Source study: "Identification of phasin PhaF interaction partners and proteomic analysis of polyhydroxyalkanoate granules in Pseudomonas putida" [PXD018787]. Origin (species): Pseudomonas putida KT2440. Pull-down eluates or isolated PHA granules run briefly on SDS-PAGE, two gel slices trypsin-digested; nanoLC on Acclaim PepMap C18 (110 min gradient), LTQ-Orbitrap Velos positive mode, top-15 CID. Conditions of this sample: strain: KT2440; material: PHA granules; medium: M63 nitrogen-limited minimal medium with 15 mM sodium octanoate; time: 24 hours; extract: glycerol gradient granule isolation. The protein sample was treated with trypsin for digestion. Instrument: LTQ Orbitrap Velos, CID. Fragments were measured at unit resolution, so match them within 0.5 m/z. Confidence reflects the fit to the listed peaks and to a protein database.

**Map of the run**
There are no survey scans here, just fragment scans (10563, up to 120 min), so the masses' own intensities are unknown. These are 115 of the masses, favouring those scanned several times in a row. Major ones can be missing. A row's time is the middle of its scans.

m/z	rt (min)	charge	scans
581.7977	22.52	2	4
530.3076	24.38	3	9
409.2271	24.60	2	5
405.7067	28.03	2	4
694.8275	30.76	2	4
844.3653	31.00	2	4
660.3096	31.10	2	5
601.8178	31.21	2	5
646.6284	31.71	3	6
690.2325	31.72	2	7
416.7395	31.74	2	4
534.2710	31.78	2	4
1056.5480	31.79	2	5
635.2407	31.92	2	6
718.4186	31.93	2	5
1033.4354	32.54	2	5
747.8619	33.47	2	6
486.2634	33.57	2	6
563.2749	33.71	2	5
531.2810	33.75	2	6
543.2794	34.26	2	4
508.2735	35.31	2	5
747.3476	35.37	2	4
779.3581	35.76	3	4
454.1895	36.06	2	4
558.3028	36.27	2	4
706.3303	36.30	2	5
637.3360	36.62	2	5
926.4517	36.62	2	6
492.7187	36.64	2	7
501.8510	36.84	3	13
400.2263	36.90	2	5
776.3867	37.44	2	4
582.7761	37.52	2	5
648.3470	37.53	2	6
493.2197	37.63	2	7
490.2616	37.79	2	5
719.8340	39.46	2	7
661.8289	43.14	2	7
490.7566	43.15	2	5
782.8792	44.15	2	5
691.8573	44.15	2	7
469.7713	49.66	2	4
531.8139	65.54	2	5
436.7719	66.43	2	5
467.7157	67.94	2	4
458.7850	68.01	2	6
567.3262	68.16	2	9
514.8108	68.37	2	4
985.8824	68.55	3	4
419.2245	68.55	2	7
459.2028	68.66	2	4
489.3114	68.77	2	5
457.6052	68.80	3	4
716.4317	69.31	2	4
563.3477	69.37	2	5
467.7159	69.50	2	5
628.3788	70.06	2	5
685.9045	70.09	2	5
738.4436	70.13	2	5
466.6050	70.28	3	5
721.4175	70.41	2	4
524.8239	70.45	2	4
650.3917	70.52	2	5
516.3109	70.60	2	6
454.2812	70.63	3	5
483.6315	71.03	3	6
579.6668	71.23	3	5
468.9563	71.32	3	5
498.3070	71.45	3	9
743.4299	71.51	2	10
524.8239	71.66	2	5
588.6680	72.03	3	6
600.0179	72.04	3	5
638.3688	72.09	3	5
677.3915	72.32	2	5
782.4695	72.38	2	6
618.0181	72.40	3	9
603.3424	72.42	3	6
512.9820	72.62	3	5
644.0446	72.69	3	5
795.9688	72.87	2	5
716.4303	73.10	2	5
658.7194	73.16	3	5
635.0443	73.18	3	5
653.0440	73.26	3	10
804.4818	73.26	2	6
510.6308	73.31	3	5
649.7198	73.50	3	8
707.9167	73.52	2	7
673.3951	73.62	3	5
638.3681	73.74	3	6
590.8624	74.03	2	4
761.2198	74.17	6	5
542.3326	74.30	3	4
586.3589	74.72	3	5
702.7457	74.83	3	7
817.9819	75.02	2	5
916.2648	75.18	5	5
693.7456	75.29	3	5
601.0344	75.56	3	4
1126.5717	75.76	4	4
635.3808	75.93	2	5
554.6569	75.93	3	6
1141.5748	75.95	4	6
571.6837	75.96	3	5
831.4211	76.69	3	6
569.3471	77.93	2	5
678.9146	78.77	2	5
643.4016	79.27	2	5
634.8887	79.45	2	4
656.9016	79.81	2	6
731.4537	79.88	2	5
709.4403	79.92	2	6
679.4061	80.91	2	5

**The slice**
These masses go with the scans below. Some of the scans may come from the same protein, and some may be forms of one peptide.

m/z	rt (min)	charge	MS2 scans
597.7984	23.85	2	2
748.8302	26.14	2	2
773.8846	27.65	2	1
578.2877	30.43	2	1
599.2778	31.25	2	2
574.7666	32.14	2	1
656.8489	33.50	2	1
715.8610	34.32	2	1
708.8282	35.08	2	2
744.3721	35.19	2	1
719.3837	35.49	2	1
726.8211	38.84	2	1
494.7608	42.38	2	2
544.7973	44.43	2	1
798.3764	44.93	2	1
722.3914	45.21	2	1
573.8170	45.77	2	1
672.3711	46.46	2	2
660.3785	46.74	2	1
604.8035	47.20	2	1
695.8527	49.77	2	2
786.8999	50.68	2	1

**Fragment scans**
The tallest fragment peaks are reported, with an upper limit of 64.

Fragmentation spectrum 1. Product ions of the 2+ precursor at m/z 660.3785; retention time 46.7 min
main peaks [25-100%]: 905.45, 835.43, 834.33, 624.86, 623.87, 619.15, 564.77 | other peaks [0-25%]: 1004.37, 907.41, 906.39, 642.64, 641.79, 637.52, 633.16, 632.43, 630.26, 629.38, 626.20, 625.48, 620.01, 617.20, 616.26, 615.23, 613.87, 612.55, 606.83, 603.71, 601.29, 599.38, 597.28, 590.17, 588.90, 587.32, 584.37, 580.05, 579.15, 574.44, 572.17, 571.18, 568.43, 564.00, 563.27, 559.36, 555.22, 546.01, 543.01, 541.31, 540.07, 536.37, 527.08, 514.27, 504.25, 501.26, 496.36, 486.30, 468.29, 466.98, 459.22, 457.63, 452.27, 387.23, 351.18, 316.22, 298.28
Matched peaks:
b3-H2O+ 298.28
b3+ 316.22
a4+ 387.23
b5-H2O+ 468.29
b5+ 486.30
y8+ 834.33
y8+ iso1 835.43
y9+ 905.45
y9+ iso1 906.39
Peptide matches:
1. TTLVAPVTGYVAK (strong, 90%)
From: Multidrug efflux transport system-membrane fusion protein (emrA, Q88H16)

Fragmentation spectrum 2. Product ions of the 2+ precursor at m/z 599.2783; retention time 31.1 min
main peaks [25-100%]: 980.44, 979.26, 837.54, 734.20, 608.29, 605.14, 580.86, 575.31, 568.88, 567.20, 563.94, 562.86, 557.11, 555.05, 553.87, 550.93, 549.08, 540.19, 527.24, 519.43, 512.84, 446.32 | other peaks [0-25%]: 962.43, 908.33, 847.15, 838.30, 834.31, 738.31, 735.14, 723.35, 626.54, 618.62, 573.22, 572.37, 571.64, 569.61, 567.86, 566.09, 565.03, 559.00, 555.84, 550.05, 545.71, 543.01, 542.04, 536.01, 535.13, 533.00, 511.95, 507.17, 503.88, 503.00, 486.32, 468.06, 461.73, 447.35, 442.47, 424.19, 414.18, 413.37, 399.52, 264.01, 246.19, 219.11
Matched peaks:
b2+ 219.11
y2+ 246.19
y5+ 507.17
y11++ 563.94
b6-NH3+ 573.22
y6+ 608.29
y7+ 723.35
y8+ 837.54
y9+ 908.33
y10-NH3+ 962.43
y10+ 979.26
y10+ iso1 980.44
Peptide matches:
1. AM(+15.99)AANDTGGFVK (strong, 95%)
From: Dihydrolipoyl dehydrogenase (lpdG, Q88FB1)

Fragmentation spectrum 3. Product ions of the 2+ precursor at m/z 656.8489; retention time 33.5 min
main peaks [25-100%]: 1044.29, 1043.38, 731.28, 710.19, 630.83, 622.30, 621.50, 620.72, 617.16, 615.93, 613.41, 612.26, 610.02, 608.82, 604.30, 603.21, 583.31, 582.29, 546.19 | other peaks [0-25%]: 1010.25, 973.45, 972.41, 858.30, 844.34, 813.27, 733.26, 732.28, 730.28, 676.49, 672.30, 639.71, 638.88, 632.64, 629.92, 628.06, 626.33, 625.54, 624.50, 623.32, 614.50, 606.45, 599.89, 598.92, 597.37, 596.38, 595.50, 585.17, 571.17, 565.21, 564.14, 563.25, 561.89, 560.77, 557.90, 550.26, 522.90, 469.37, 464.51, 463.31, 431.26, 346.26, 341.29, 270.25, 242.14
Matched peaks:
a2+ 242.14
b2+ 270.25
b3+ 341.29
y3+ 431.26
y4+ 546.19
b5+ 582.29
y5-H2O+ 585.17
y5+ 603.21
y6+ 731.28
y6+ iso1 732.28
y7+ 844.34
y8+ 972.41
y9+ 1043.38
y9+ iso1 1044.29
Peptide matches:
1. (+57.02)-LVAQLQGDQQR (weak, 60%)
From: Uroporphyrin-III C-methyltransferase (PP_0188, Q88RE3), if the peptide is right

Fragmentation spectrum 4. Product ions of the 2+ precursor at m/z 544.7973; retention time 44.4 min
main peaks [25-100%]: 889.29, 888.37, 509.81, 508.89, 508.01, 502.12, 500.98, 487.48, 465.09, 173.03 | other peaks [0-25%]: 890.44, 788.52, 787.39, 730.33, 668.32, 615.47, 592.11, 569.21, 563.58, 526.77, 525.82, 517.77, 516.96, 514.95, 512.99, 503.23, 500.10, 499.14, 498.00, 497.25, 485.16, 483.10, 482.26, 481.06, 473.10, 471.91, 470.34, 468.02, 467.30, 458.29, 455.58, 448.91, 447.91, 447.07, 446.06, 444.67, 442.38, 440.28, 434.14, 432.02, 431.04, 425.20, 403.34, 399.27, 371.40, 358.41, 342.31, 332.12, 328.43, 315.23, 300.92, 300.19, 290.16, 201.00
Matched peaks:
a2+ 173.03
b2+ 201.00
y2+ 290.16
y8++ 444.67
y4-NH3+ or y9-H2O++ 485.16
b6-H2O+ 569.21
y6+ 730.33
y7+ 787.39
y8+ 888.37
Peptide matches:
1. TVTGDLVLDR (very strong, 99%)
From: D-alanyl-D-alanine carboxypeptidase (dacB, Q88L37)

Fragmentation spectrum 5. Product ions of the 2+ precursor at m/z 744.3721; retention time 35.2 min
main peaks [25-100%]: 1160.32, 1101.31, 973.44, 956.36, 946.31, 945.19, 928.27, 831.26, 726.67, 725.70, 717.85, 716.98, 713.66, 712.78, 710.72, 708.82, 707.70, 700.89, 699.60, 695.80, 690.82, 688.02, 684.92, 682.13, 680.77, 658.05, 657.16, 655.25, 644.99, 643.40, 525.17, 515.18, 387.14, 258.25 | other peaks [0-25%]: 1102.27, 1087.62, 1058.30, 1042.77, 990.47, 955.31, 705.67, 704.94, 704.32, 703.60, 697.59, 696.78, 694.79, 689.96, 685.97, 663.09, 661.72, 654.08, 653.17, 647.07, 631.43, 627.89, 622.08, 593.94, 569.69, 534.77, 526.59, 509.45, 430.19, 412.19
Matched peaks:
b2+ 258.25
y3+ 387.14
b4-H2O+ 412.19
b4+ 430.19
y4+ 515.18
b5-H2O+ 525.17
y5+ 643.40
b6+ 657.16
y7+ 831.26
y8-NH3+ 928.27
y8+ 945.19
y8+ iso1 946.31
b9-H2O+ 955.31
b9+ 973.44
y9+ 1058.30
b10+ 1101.31
b10+ iso1 1102.27
Peptide matches:
1. (+57.02)-SLATLNSTQQPDR (weak, 55%)
From: Uroporphyrin-III C-methyltransferase (PP_0188, Q88RE3), if the peptide is right

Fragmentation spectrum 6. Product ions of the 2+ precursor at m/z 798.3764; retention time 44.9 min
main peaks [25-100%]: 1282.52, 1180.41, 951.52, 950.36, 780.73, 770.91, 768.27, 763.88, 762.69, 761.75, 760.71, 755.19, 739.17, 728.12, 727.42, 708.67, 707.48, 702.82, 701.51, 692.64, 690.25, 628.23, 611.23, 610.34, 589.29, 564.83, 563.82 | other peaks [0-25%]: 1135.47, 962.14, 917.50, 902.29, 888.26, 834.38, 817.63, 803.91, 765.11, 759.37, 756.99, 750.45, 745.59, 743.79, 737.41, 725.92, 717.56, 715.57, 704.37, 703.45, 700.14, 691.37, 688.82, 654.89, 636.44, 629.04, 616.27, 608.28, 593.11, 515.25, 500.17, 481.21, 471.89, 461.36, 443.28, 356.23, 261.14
Matched peaks:
y2+ 261.14
y4+ 461.36
b5-NH3+ 500.17
y5+ 589.29
b6-H2O+ 628.23
y6+ 690.25
y6+ iso1 691.37
y13++ 762.69
b8-H2O+ 888.26
y8+ 950.36
y8+ iso1 951.52
b10+ 1135.47
y10+ 1180.41
Peptide matches:
1. ANETTEFLTQEANK (very strong, 99%)
From: Exopolysaccharide transport protein (PP_3127, Q88I74)

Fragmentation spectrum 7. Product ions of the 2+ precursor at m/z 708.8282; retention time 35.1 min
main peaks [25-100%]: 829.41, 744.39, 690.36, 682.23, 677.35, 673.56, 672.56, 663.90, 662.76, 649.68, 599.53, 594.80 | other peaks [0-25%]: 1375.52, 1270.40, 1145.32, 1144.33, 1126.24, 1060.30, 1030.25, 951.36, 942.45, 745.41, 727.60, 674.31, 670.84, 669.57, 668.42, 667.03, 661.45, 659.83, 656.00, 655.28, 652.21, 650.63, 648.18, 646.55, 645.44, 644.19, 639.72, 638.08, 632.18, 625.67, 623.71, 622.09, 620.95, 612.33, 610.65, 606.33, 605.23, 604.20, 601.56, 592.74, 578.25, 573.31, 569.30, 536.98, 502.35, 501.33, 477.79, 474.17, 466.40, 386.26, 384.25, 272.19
Matched peaks:
y2+ 272.19
y4+ 474.17
b6-H2O+ 569.30
y5+ 573.31
y8-NH3+ 942.45
y9+ 1060.30
Peptide matches:
1. DAGLTEEQVSN(+0.98)PR (weak, 45%)
From: 3-oxoacyl-[acyl-carrier-protein] synthase 1 (fabB, Q88FC3), if the peptide is right

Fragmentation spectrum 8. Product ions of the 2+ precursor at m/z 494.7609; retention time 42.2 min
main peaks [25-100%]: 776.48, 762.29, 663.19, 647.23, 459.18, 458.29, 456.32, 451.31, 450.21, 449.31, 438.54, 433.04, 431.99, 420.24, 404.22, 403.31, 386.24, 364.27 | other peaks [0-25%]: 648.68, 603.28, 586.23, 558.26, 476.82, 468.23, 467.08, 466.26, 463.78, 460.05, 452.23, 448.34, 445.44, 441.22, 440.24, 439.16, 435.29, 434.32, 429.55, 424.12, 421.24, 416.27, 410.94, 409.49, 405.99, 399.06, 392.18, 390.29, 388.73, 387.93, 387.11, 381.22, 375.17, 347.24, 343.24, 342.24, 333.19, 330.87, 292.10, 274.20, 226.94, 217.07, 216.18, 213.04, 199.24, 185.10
Matched peaks:
a2+ 199.24
b3+ 342.24
y3+ 386.24
y3+ iso1 387.11
y7++ 438.54
b4-NH3+ 439.16
b4+ 456.32
b5-NH3+ 586.23
b5+ 603.28
y5+ 647.23
y6+ 762.29
Peptide matches:
1. LLDNFPNR (strong, 95%)
From: Acyl-coenzyme A dehydrogenase (fadE, Q88LN6)

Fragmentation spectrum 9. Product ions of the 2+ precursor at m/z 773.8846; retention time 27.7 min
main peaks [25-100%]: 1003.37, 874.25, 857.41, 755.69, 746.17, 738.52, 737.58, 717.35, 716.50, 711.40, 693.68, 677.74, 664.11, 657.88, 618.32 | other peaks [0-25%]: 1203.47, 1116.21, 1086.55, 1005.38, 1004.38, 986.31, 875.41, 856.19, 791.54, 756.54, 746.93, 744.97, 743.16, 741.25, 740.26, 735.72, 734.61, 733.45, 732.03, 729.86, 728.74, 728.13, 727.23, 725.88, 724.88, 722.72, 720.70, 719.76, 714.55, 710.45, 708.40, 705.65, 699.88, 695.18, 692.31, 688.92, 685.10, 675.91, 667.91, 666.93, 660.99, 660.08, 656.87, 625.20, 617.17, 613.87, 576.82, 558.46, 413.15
Matched peaks:
b4-H2O+ 413.15
y5+ 617.17
y11++ 666.93
y12++ 717.35
y6+ 746.17
y7+ 874.25
y7+ iso1 875.41
y8+ 1003.37
y8+ iso1 1004.38
y10+ 1203.47
Peptide matches:
1. ITESLEQENKAER (very strong, 99%)
From: Exopolysaccharide transport protein (PP_3127, Q88I74)

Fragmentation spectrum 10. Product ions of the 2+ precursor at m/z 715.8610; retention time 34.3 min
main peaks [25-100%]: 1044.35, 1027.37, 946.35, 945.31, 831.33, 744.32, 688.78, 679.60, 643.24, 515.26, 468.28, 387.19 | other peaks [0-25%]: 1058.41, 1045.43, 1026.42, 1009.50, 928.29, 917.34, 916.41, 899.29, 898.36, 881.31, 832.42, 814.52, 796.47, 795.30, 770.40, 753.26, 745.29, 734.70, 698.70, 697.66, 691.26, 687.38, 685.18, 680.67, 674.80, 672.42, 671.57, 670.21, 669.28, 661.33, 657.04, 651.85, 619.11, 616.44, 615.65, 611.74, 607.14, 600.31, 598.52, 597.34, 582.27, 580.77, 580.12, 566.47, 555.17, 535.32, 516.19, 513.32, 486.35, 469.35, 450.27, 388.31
Matched peaks:
y3+ 387.19
y3+ iso1 388.31
b5-H2O+ 468.28
b5-H2O+ iso1 469.35
b5+ 486.35
y4+ 515.26
y4+ iso1 516.19
b6-H2O+ 582.27
b6+ 600.31
y5+ 643.24
b7-H2O+ 669.28
b7-NH3+ 670.21
b7+ 687.38
y6+ 744.32
y6+ iso1 745.29
b8-H2O+ 770.40
y7+ 831.33
y7+ iso1 832.42
b9-H2O+ 898.36
b9+ 916.41
b9+ iso1 917.34
y8+ 945.31
y8+ iso1 946.35
b10-H2O+ 1026.42
b10-NH3+ 1027.37
b10+ 1044.35
b10+ iso1 1045.43
y9+ 1058.41
Peptide matches:
1. SLATLNSTQQPDR (very strong, 99%)
From: Uroporphyrin-III C-methyltransferase (PP_0188, Q88RE3)

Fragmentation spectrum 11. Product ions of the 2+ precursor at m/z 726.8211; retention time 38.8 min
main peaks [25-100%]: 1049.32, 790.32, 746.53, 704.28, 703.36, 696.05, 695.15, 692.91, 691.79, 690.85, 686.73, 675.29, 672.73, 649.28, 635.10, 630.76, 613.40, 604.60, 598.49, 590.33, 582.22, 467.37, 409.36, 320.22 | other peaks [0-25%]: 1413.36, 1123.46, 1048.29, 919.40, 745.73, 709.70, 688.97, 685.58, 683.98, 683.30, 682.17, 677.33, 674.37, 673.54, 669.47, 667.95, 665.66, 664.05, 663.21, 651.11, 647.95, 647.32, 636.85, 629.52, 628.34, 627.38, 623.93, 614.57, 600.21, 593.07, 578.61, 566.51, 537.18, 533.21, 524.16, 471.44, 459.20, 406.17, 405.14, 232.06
Matched peaks:
b3+ or y3+ 405.14
y4+ 533.21
y5+ 590.33
y10++ 598.49
b5+ 663.21
y6+ 703.36
y7+ 790.32
y8+ 919.40
b9+ or y9+ 1048.29
Peptide matches:
1. WAM(+15.99)EESLGQTER (very strong, 98%)
From: Acyl-coenzyme A dehydrogenase (fadE, Q88LN6)

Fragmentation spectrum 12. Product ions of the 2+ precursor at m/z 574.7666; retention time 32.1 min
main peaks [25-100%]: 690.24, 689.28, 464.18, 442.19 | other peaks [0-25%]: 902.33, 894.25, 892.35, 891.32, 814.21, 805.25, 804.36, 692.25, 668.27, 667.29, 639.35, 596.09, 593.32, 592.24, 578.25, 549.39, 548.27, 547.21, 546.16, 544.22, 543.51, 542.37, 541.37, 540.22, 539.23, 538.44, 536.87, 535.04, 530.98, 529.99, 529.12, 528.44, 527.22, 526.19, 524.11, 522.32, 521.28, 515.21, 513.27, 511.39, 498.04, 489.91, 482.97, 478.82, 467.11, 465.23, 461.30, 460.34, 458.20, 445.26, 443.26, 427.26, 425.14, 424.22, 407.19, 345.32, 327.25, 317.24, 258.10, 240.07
Matched peaks:
b2-H2O+ 240.07
b2+ 258.10
y3+ 317.24
y7++ 345.32
b4-H2O+ 442.19
b4-H2O+ iso1 443.26
y4+ 464.18
y4+ iso1 465.23
a5+ 529.12
b5-H2O+ 539.23
y6+ 592.24
y6+ iso1 593.32
b6-H2O+ 596.09
b7-H2O+ 667.29
y7+ 689.28
y7+ iso1 690.24
y8+ 804.36
y8+ iso1 805.25
b8-H2O+ 814.21
y9+ 891.32
y9+ iso1 892.35
Peptide matches:
1. EQSDPGAFAAR (very strong, 99%)
From: Uroporphyrin-III C-methyltransferase (PP_0188, Q88RE3)

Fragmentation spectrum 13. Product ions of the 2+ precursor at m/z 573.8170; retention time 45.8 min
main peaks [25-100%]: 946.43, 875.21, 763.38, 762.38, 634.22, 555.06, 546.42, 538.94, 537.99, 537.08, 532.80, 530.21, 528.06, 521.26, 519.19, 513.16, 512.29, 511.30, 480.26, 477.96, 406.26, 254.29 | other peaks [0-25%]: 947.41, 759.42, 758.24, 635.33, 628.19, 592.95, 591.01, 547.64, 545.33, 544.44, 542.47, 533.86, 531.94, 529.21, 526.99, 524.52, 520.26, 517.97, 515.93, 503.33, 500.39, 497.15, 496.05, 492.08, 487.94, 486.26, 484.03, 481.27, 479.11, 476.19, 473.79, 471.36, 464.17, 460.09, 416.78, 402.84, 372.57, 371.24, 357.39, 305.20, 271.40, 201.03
Matched peaks:
b2+ 201.03
y3+ 305.20
y4+ 406.26
y9++ 473.79
b5+ 513.16
y5+ 519.19
b6+ 628.19
y6+ 634.22
y6+ iso1 635.33
y7+ 762.38
y7+ iso1 763.38
y8+ 875.21
y9+ 946.43
y9+ iso1 947.41
Peptide matches:
1. LSALQDITSAK (very strong, 99%)
From: Uroporphyrin-III C-methyltransferase (PP_0188, Q88RE3)

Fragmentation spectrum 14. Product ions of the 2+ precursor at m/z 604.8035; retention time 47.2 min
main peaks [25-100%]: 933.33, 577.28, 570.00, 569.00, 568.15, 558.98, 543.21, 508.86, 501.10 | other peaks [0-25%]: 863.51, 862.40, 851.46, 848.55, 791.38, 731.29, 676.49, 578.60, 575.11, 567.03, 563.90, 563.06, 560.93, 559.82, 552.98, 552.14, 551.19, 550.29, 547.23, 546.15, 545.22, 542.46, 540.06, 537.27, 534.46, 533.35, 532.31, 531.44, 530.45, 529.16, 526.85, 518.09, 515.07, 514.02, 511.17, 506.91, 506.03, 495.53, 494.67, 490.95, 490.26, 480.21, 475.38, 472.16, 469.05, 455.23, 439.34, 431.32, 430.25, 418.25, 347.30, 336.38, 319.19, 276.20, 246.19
Matched peaks:
y2+ 246.19
b2+ 276.20
a3+ 319.19
b3+ 347.30
b4+ 418.25
y4+ 430.25
y5+ 529.16
b5+ 533.35
y6+ 676.49
y7+ 791.38
y8+ 862.40
y8+ iso1 863.51
y9+ 933.33
Peptide matches:
1. FQAADFVSPAR (very strong, 99%)
From: High-affinity branched-chain amino acid transport ATP-binding protein BraF (braF, Q88DG1)

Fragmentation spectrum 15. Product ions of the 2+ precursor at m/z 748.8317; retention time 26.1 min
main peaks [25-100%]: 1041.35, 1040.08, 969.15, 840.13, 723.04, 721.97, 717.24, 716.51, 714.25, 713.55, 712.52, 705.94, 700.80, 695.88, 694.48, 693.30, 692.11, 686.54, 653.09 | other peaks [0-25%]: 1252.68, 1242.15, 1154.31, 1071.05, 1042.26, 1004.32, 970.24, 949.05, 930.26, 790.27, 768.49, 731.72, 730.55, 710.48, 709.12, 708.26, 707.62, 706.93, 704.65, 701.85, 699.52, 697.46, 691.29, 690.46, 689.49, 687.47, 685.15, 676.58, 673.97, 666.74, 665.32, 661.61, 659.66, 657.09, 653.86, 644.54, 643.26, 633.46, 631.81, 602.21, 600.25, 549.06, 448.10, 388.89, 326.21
Matched peaks:
y4+ 448.10
y5+ 549.06
b7+ 657.09
y7+ 693.30
y14++ 713.55
y8+ 840.13
b10-H2O+ 930.26
y9+ 969.15
y9+ iso1 970.24
y10+ 1040.08
Peptide matches:
1. AGQSIAEM(+15.99)GSTGTDR (very strong, 99%)
From: Metallopeptidase, M23B subfamily (PP_1622, Q88ME9)

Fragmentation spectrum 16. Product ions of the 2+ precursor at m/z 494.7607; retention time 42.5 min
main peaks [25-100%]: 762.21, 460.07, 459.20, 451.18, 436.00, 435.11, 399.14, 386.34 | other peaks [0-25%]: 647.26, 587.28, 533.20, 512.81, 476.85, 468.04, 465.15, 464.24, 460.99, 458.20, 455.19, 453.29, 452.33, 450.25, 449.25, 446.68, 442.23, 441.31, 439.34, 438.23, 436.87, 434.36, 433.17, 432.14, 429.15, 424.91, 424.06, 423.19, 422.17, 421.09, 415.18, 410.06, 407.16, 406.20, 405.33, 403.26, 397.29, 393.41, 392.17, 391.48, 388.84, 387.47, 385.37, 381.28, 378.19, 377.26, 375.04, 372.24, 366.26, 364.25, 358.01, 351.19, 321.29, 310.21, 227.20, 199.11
The same precursor as scan 8 and at about the same time. Recurring here: that scan's y3+, y5+ and y6+.
Matched peaks:
a2+ 199.11
b2+ 227.20
y3+ 386.34
b4-H2O+ or y7++ 438.23
y4+ 533.20
y5+ 647.26
y6+ 762.21
Peptide matches:
1. LLDNFPNR (strong, 90%)
From: Acyl-coenzyme A dehydrogenase (fadE, Q88LN6)

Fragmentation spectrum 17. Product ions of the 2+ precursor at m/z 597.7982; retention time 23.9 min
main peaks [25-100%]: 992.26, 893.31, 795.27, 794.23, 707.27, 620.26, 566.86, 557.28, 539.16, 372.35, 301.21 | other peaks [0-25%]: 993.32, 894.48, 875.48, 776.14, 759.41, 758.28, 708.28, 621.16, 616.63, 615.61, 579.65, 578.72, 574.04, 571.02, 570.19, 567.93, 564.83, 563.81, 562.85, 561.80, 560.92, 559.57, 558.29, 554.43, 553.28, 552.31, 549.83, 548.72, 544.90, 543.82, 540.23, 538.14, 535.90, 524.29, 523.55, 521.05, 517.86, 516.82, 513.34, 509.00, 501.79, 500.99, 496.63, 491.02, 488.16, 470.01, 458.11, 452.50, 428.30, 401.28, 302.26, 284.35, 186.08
Matched peaks:
b4+ 401.28
b5+ 488.16
b6-H2O+ 557.28
b6-H2O+ iso1 558.29
y6+ 620.26
y6+ iso1 621.16
y7+ 707.27
y7+ iso1 708.28
y8-H2O+ 776.14
y8+ 794.23
y8+ iso1 795.27
y9+ 893.31
y9+ iso1 894.48
y10+ 992.26
y10+ iso1 993.32
Peptide matches:
1. TTVVSSPSSSSR (very strong, 99%)
From: Metallopeptidase, M23B subfamily (PP_1622, Q88ME9)

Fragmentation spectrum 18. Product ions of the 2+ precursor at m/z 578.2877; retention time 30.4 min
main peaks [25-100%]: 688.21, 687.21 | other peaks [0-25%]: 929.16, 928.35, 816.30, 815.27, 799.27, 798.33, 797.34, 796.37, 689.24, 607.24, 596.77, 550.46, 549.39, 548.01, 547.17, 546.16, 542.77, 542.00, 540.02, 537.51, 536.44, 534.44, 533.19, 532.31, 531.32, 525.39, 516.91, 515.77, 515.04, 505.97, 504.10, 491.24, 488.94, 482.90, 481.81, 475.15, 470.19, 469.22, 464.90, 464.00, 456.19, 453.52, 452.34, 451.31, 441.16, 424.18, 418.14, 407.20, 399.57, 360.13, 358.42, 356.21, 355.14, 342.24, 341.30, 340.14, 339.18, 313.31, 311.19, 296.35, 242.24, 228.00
Matched peaks:
b3+ 228.00
b4+ 341.30
y3+ 360.13
a5+ 441.16
b5+ 469.22
b5+ iso1 470.19
y4+ 475.15
y6+ 687.21
y6+ iso1 688.21
y7-H2O+ 797.34
y7-NH3+ 798.33
y7+ 815.27
y7+ iso1 816.30
y8+ 928.35
y8+ iso1 929.16
Peptide matches:
1. AGVLQPDDGQR (very strong, 99%)
From: Acyl-coenzyme A dehydrogenase (fadE, Q88LN6)

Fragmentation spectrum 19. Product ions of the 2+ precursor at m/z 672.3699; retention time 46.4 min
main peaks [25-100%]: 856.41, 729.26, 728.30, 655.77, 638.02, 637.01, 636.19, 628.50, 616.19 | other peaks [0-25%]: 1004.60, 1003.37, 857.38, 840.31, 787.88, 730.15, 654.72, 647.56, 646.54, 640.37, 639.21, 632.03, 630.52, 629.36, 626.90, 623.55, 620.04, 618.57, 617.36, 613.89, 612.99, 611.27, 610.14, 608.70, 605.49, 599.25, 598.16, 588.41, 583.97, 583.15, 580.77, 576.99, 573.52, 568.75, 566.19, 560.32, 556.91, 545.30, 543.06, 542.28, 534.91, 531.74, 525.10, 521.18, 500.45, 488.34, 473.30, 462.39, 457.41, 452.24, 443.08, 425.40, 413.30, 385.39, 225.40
Matched peaks:
y4+ 473.30
b5+ 488.34
y5-H2O+ 542.28
y5-NH3+ 543.06
y5+ 560.32
b6-H2O+ 598.16
b6+ 616.19
b6+ iso1 617.36
y7+ 728.30
y7+ iso1 729.26
y8+ 856.41
y8+ iso1 857.38
y9+ 1003.37
Peptide matches:
1. VGLAFQPASAQVR (strong, 90%)
From: Aldehyde dehydrogenase (calB, Q88CR0)

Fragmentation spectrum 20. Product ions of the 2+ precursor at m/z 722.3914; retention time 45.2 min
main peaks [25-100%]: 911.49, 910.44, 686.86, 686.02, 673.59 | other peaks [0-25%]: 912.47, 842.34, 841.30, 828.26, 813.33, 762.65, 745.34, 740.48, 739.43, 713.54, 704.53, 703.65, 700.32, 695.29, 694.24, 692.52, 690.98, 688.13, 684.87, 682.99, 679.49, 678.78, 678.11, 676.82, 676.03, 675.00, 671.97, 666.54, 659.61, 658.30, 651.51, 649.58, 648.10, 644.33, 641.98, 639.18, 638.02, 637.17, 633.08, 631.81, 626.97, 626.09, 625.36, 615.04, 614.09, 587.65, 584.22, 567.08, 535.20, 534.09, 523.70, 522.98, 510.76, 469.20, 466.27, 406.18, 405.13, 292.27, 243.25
Matched peaks:
b3+ 406.18
b4+ 534.09
b5-NH3+ 614.09
y8+ 700.32
precursor-H2O++ 713.54
b7+ 841.30
y10+ 910.44
y10+ iso1 911.49
Peptide matches:
1. IEYQPLPATAVGGK (very strong, 99%)
From: Cytochrome c domain-containing protein (PP_4289, Q88F11)

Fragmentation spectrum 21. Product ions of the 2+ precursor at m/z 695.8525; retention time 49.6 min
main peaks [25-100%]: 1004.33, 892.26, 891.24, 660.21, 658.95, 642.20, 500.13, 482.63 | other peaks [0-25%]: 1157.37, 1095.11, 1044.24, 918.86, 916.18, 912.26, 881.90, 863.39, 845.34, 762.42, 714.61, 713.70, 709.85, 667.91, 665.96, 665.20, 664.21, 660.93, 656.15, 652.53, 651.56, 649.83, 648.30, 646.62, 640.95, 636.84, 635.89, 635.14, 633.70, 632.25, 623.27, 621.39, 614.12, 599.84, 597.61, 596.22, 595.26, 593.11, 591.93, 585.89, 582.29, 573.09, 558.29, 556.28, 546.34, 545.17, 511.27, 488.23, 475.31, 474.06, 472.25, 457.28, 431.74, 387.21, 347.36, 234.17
Matched peaks:
b5+ 500.13
y12++ 660.21
b8+ 845.34
y8+ 891.24
y8+ iso1 892.26
b9+ 916.18
y9+ 1004.33
b10+ 1044.24
b11+ 1157.37
Peptide matches:
1. ASDLLEDTAQLSK (very strong, 99%)
From: Acyl-coenzyme A dehydrogenase (fadE, Q88LN6)

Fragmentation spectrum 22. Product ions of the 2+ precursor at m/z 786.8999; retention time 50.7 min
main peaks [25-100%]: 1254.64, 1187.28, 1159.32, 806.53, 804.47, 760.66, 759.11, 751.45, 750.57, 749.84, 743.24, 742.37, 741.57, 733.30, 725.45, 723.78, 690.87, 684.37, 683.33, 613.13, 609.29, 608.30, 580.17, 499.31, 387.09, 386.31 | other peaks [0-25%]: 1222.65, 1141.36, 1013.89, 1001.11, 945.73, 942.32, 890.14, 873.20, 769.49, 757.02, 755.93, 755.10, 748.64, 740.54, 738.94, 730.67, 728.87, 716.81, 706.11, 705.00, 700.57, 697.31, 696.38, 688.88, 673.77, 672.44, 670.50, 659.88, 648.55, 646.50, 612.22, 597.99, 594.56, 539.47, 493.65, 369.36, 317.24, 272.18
Matched peaks:
y2+ or a3+ 272.18
y3+ 386.31
y4+ 499.31
y10++ 580.17
b6-H2O+ 608.30
y5+ 612.22
y6+ 683.33
b8-NH3+ 873.20
b8+ 890.14
y10+ 1159.32
b11+ 1187.28
Peptide matches:
1. IADNPDYTAIINPR (very strong, 99%)
From: Aldehyde dehydrogenase (calB, Q88CR0)

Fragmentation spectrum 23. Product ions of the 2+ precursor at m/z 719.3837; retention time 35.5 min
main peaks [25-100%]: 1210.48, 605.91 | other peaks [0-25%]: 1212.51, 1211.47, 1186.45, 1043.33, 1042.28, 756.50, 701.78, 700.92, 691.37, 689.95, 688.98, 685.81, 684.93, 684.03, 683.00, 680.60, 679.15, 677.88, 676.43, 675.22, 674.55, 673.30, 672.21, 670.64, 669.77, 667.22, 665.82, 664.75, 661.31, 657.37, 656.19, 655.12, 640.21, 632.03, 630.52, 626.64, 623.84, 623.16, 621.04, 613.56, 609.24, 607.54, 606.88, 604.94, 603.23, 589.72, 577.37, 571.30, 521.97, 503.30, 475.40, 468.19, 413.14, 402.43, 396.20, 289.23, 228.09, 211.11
Matched peaks:
y11++ 521.97
y13++ 605.91
y7-H2O+ 655.12
y7-H2O+ iso1 656.19
y14++ 669.77
y11+ 1042.28
y11+ iso1 1043.33
y13+ 1210.48
y13+ iso1 1211.47
Peptide matches:
1. VQPAPGQSGIDAAVK (strong, 90%)
From: Acyl-coenzyme A dehydrogenase (fadE, Q88LN6)

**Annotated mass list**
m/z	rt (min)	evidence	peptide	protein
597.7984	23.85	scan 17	TTVVSSPSSSSR	Metallopeptidase, M23B subfamily (Q88ME9)
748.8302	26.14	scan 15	AGQSIAEM(+15.99)GSTGTDR	Metallopeptidase, M23B subfamily (Q88ME9)
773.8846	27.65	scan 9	ITESLEQENKAER	Exopolysaccharide transport protein (Q88I74)
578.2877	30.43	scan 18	AGVLQPDDGQR	fadE
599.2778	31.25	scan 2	AM(+15.99)AANDTGGFVK	lpdG
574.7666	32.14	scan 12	EQSDPGAFAAR	Uroporphyrin-III C-methyltransferase (Q88RE3)
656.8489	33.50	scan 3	(+57.02)-LVAQLQGDQQR (uncertain)	Uroporphyrin-III C-methyltransferase (Q88RE3), if the peptide is right
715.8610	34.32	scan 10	SLATLNSTQQPDR	Uroporphyrin-III C-methyltransferase (Q88RE3)
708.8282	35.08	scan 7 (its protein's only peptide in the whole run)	DAGLTEEQVSN(+0.98)PR (only a guess)	fabB, if the peptide is right (rests on one peptide)
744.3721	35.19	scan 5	(+57.02)-SLATLNSTQQPDR (uncertain)	Uroporphyrin-III C-methyltransferase (Q88RE3), if the peptide is right
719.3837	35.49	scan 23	VQPAPGQSGIDAAVK	fadE
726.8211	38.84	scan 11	WAM(+15.99)EESLGQTER	fadE
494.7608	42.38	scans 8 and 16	LLDNFPNR	fadE
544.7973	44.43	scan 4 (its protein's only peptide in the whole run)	TVTGDLVLDR	dacB (rests on one peptide)
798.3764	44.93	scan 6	ANETTEFLTQEANK	Exopolysaccharide transport protein (Q88I74)
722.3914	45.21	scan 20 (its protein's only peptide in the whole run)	IEYQPLPATAVGGK	Cytochrome c domain-containing protein (Q88F11) (rests on one peptide)
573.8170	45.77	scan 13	LSALQDITSAK	Uroporphyrin-III C-methyltransferase (Q88RE3)
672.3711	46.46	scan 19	VGLAFQPASAQVR	calB
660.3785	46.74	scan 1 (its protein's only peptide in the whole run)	TTLVAPVTGYVAK	emrA (rests on one peptide)
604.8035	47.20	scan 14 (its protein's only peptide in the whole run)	FQAADFVSPAR	braF (rests on one peptide)
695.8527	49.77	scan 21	ASDLLEDTAQLSK	fadE
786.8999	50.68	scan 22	IADNPDYTAIINPR	calB

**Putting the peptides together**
- Scans 6 and 9: 2 peptides of Exopolysaccharide transport protein (PP_3127, Q88I74). These scans cover residues 170-183 and 390-402 of its 512 residues.
- Scans 8, 11, 16, 18, 21 and 23: 5 peptides of Acyl-coenzyme A dehydrogenase (fadE, Q88LN6). These scans cover residues 650-661, 666-673, 737-749 and 760-785 of its 815 residues.
- Scans 10, 12 and 13: 3 peptides of Uroporphyrin-III C-methyltransferase (PP_0188, Q88RE3). These scans cover residues 156-166, 178-188 and 194-206 of its 375 residues. Scans 3 and 5 may belong here too.
- Scans 15 and 17: 2 peptides of Metallopeptidase, M23B subfamily (PP_1622, Q88ME9). These scans cover residues 86-97 and 225-239 of its 262 residues.
- Scans 19 and 22: 2 peptides of Aldehyde dehydrogenase (calB, Q88CR0). These scans cover residues 102-114 and 288-301 of its 476 residues.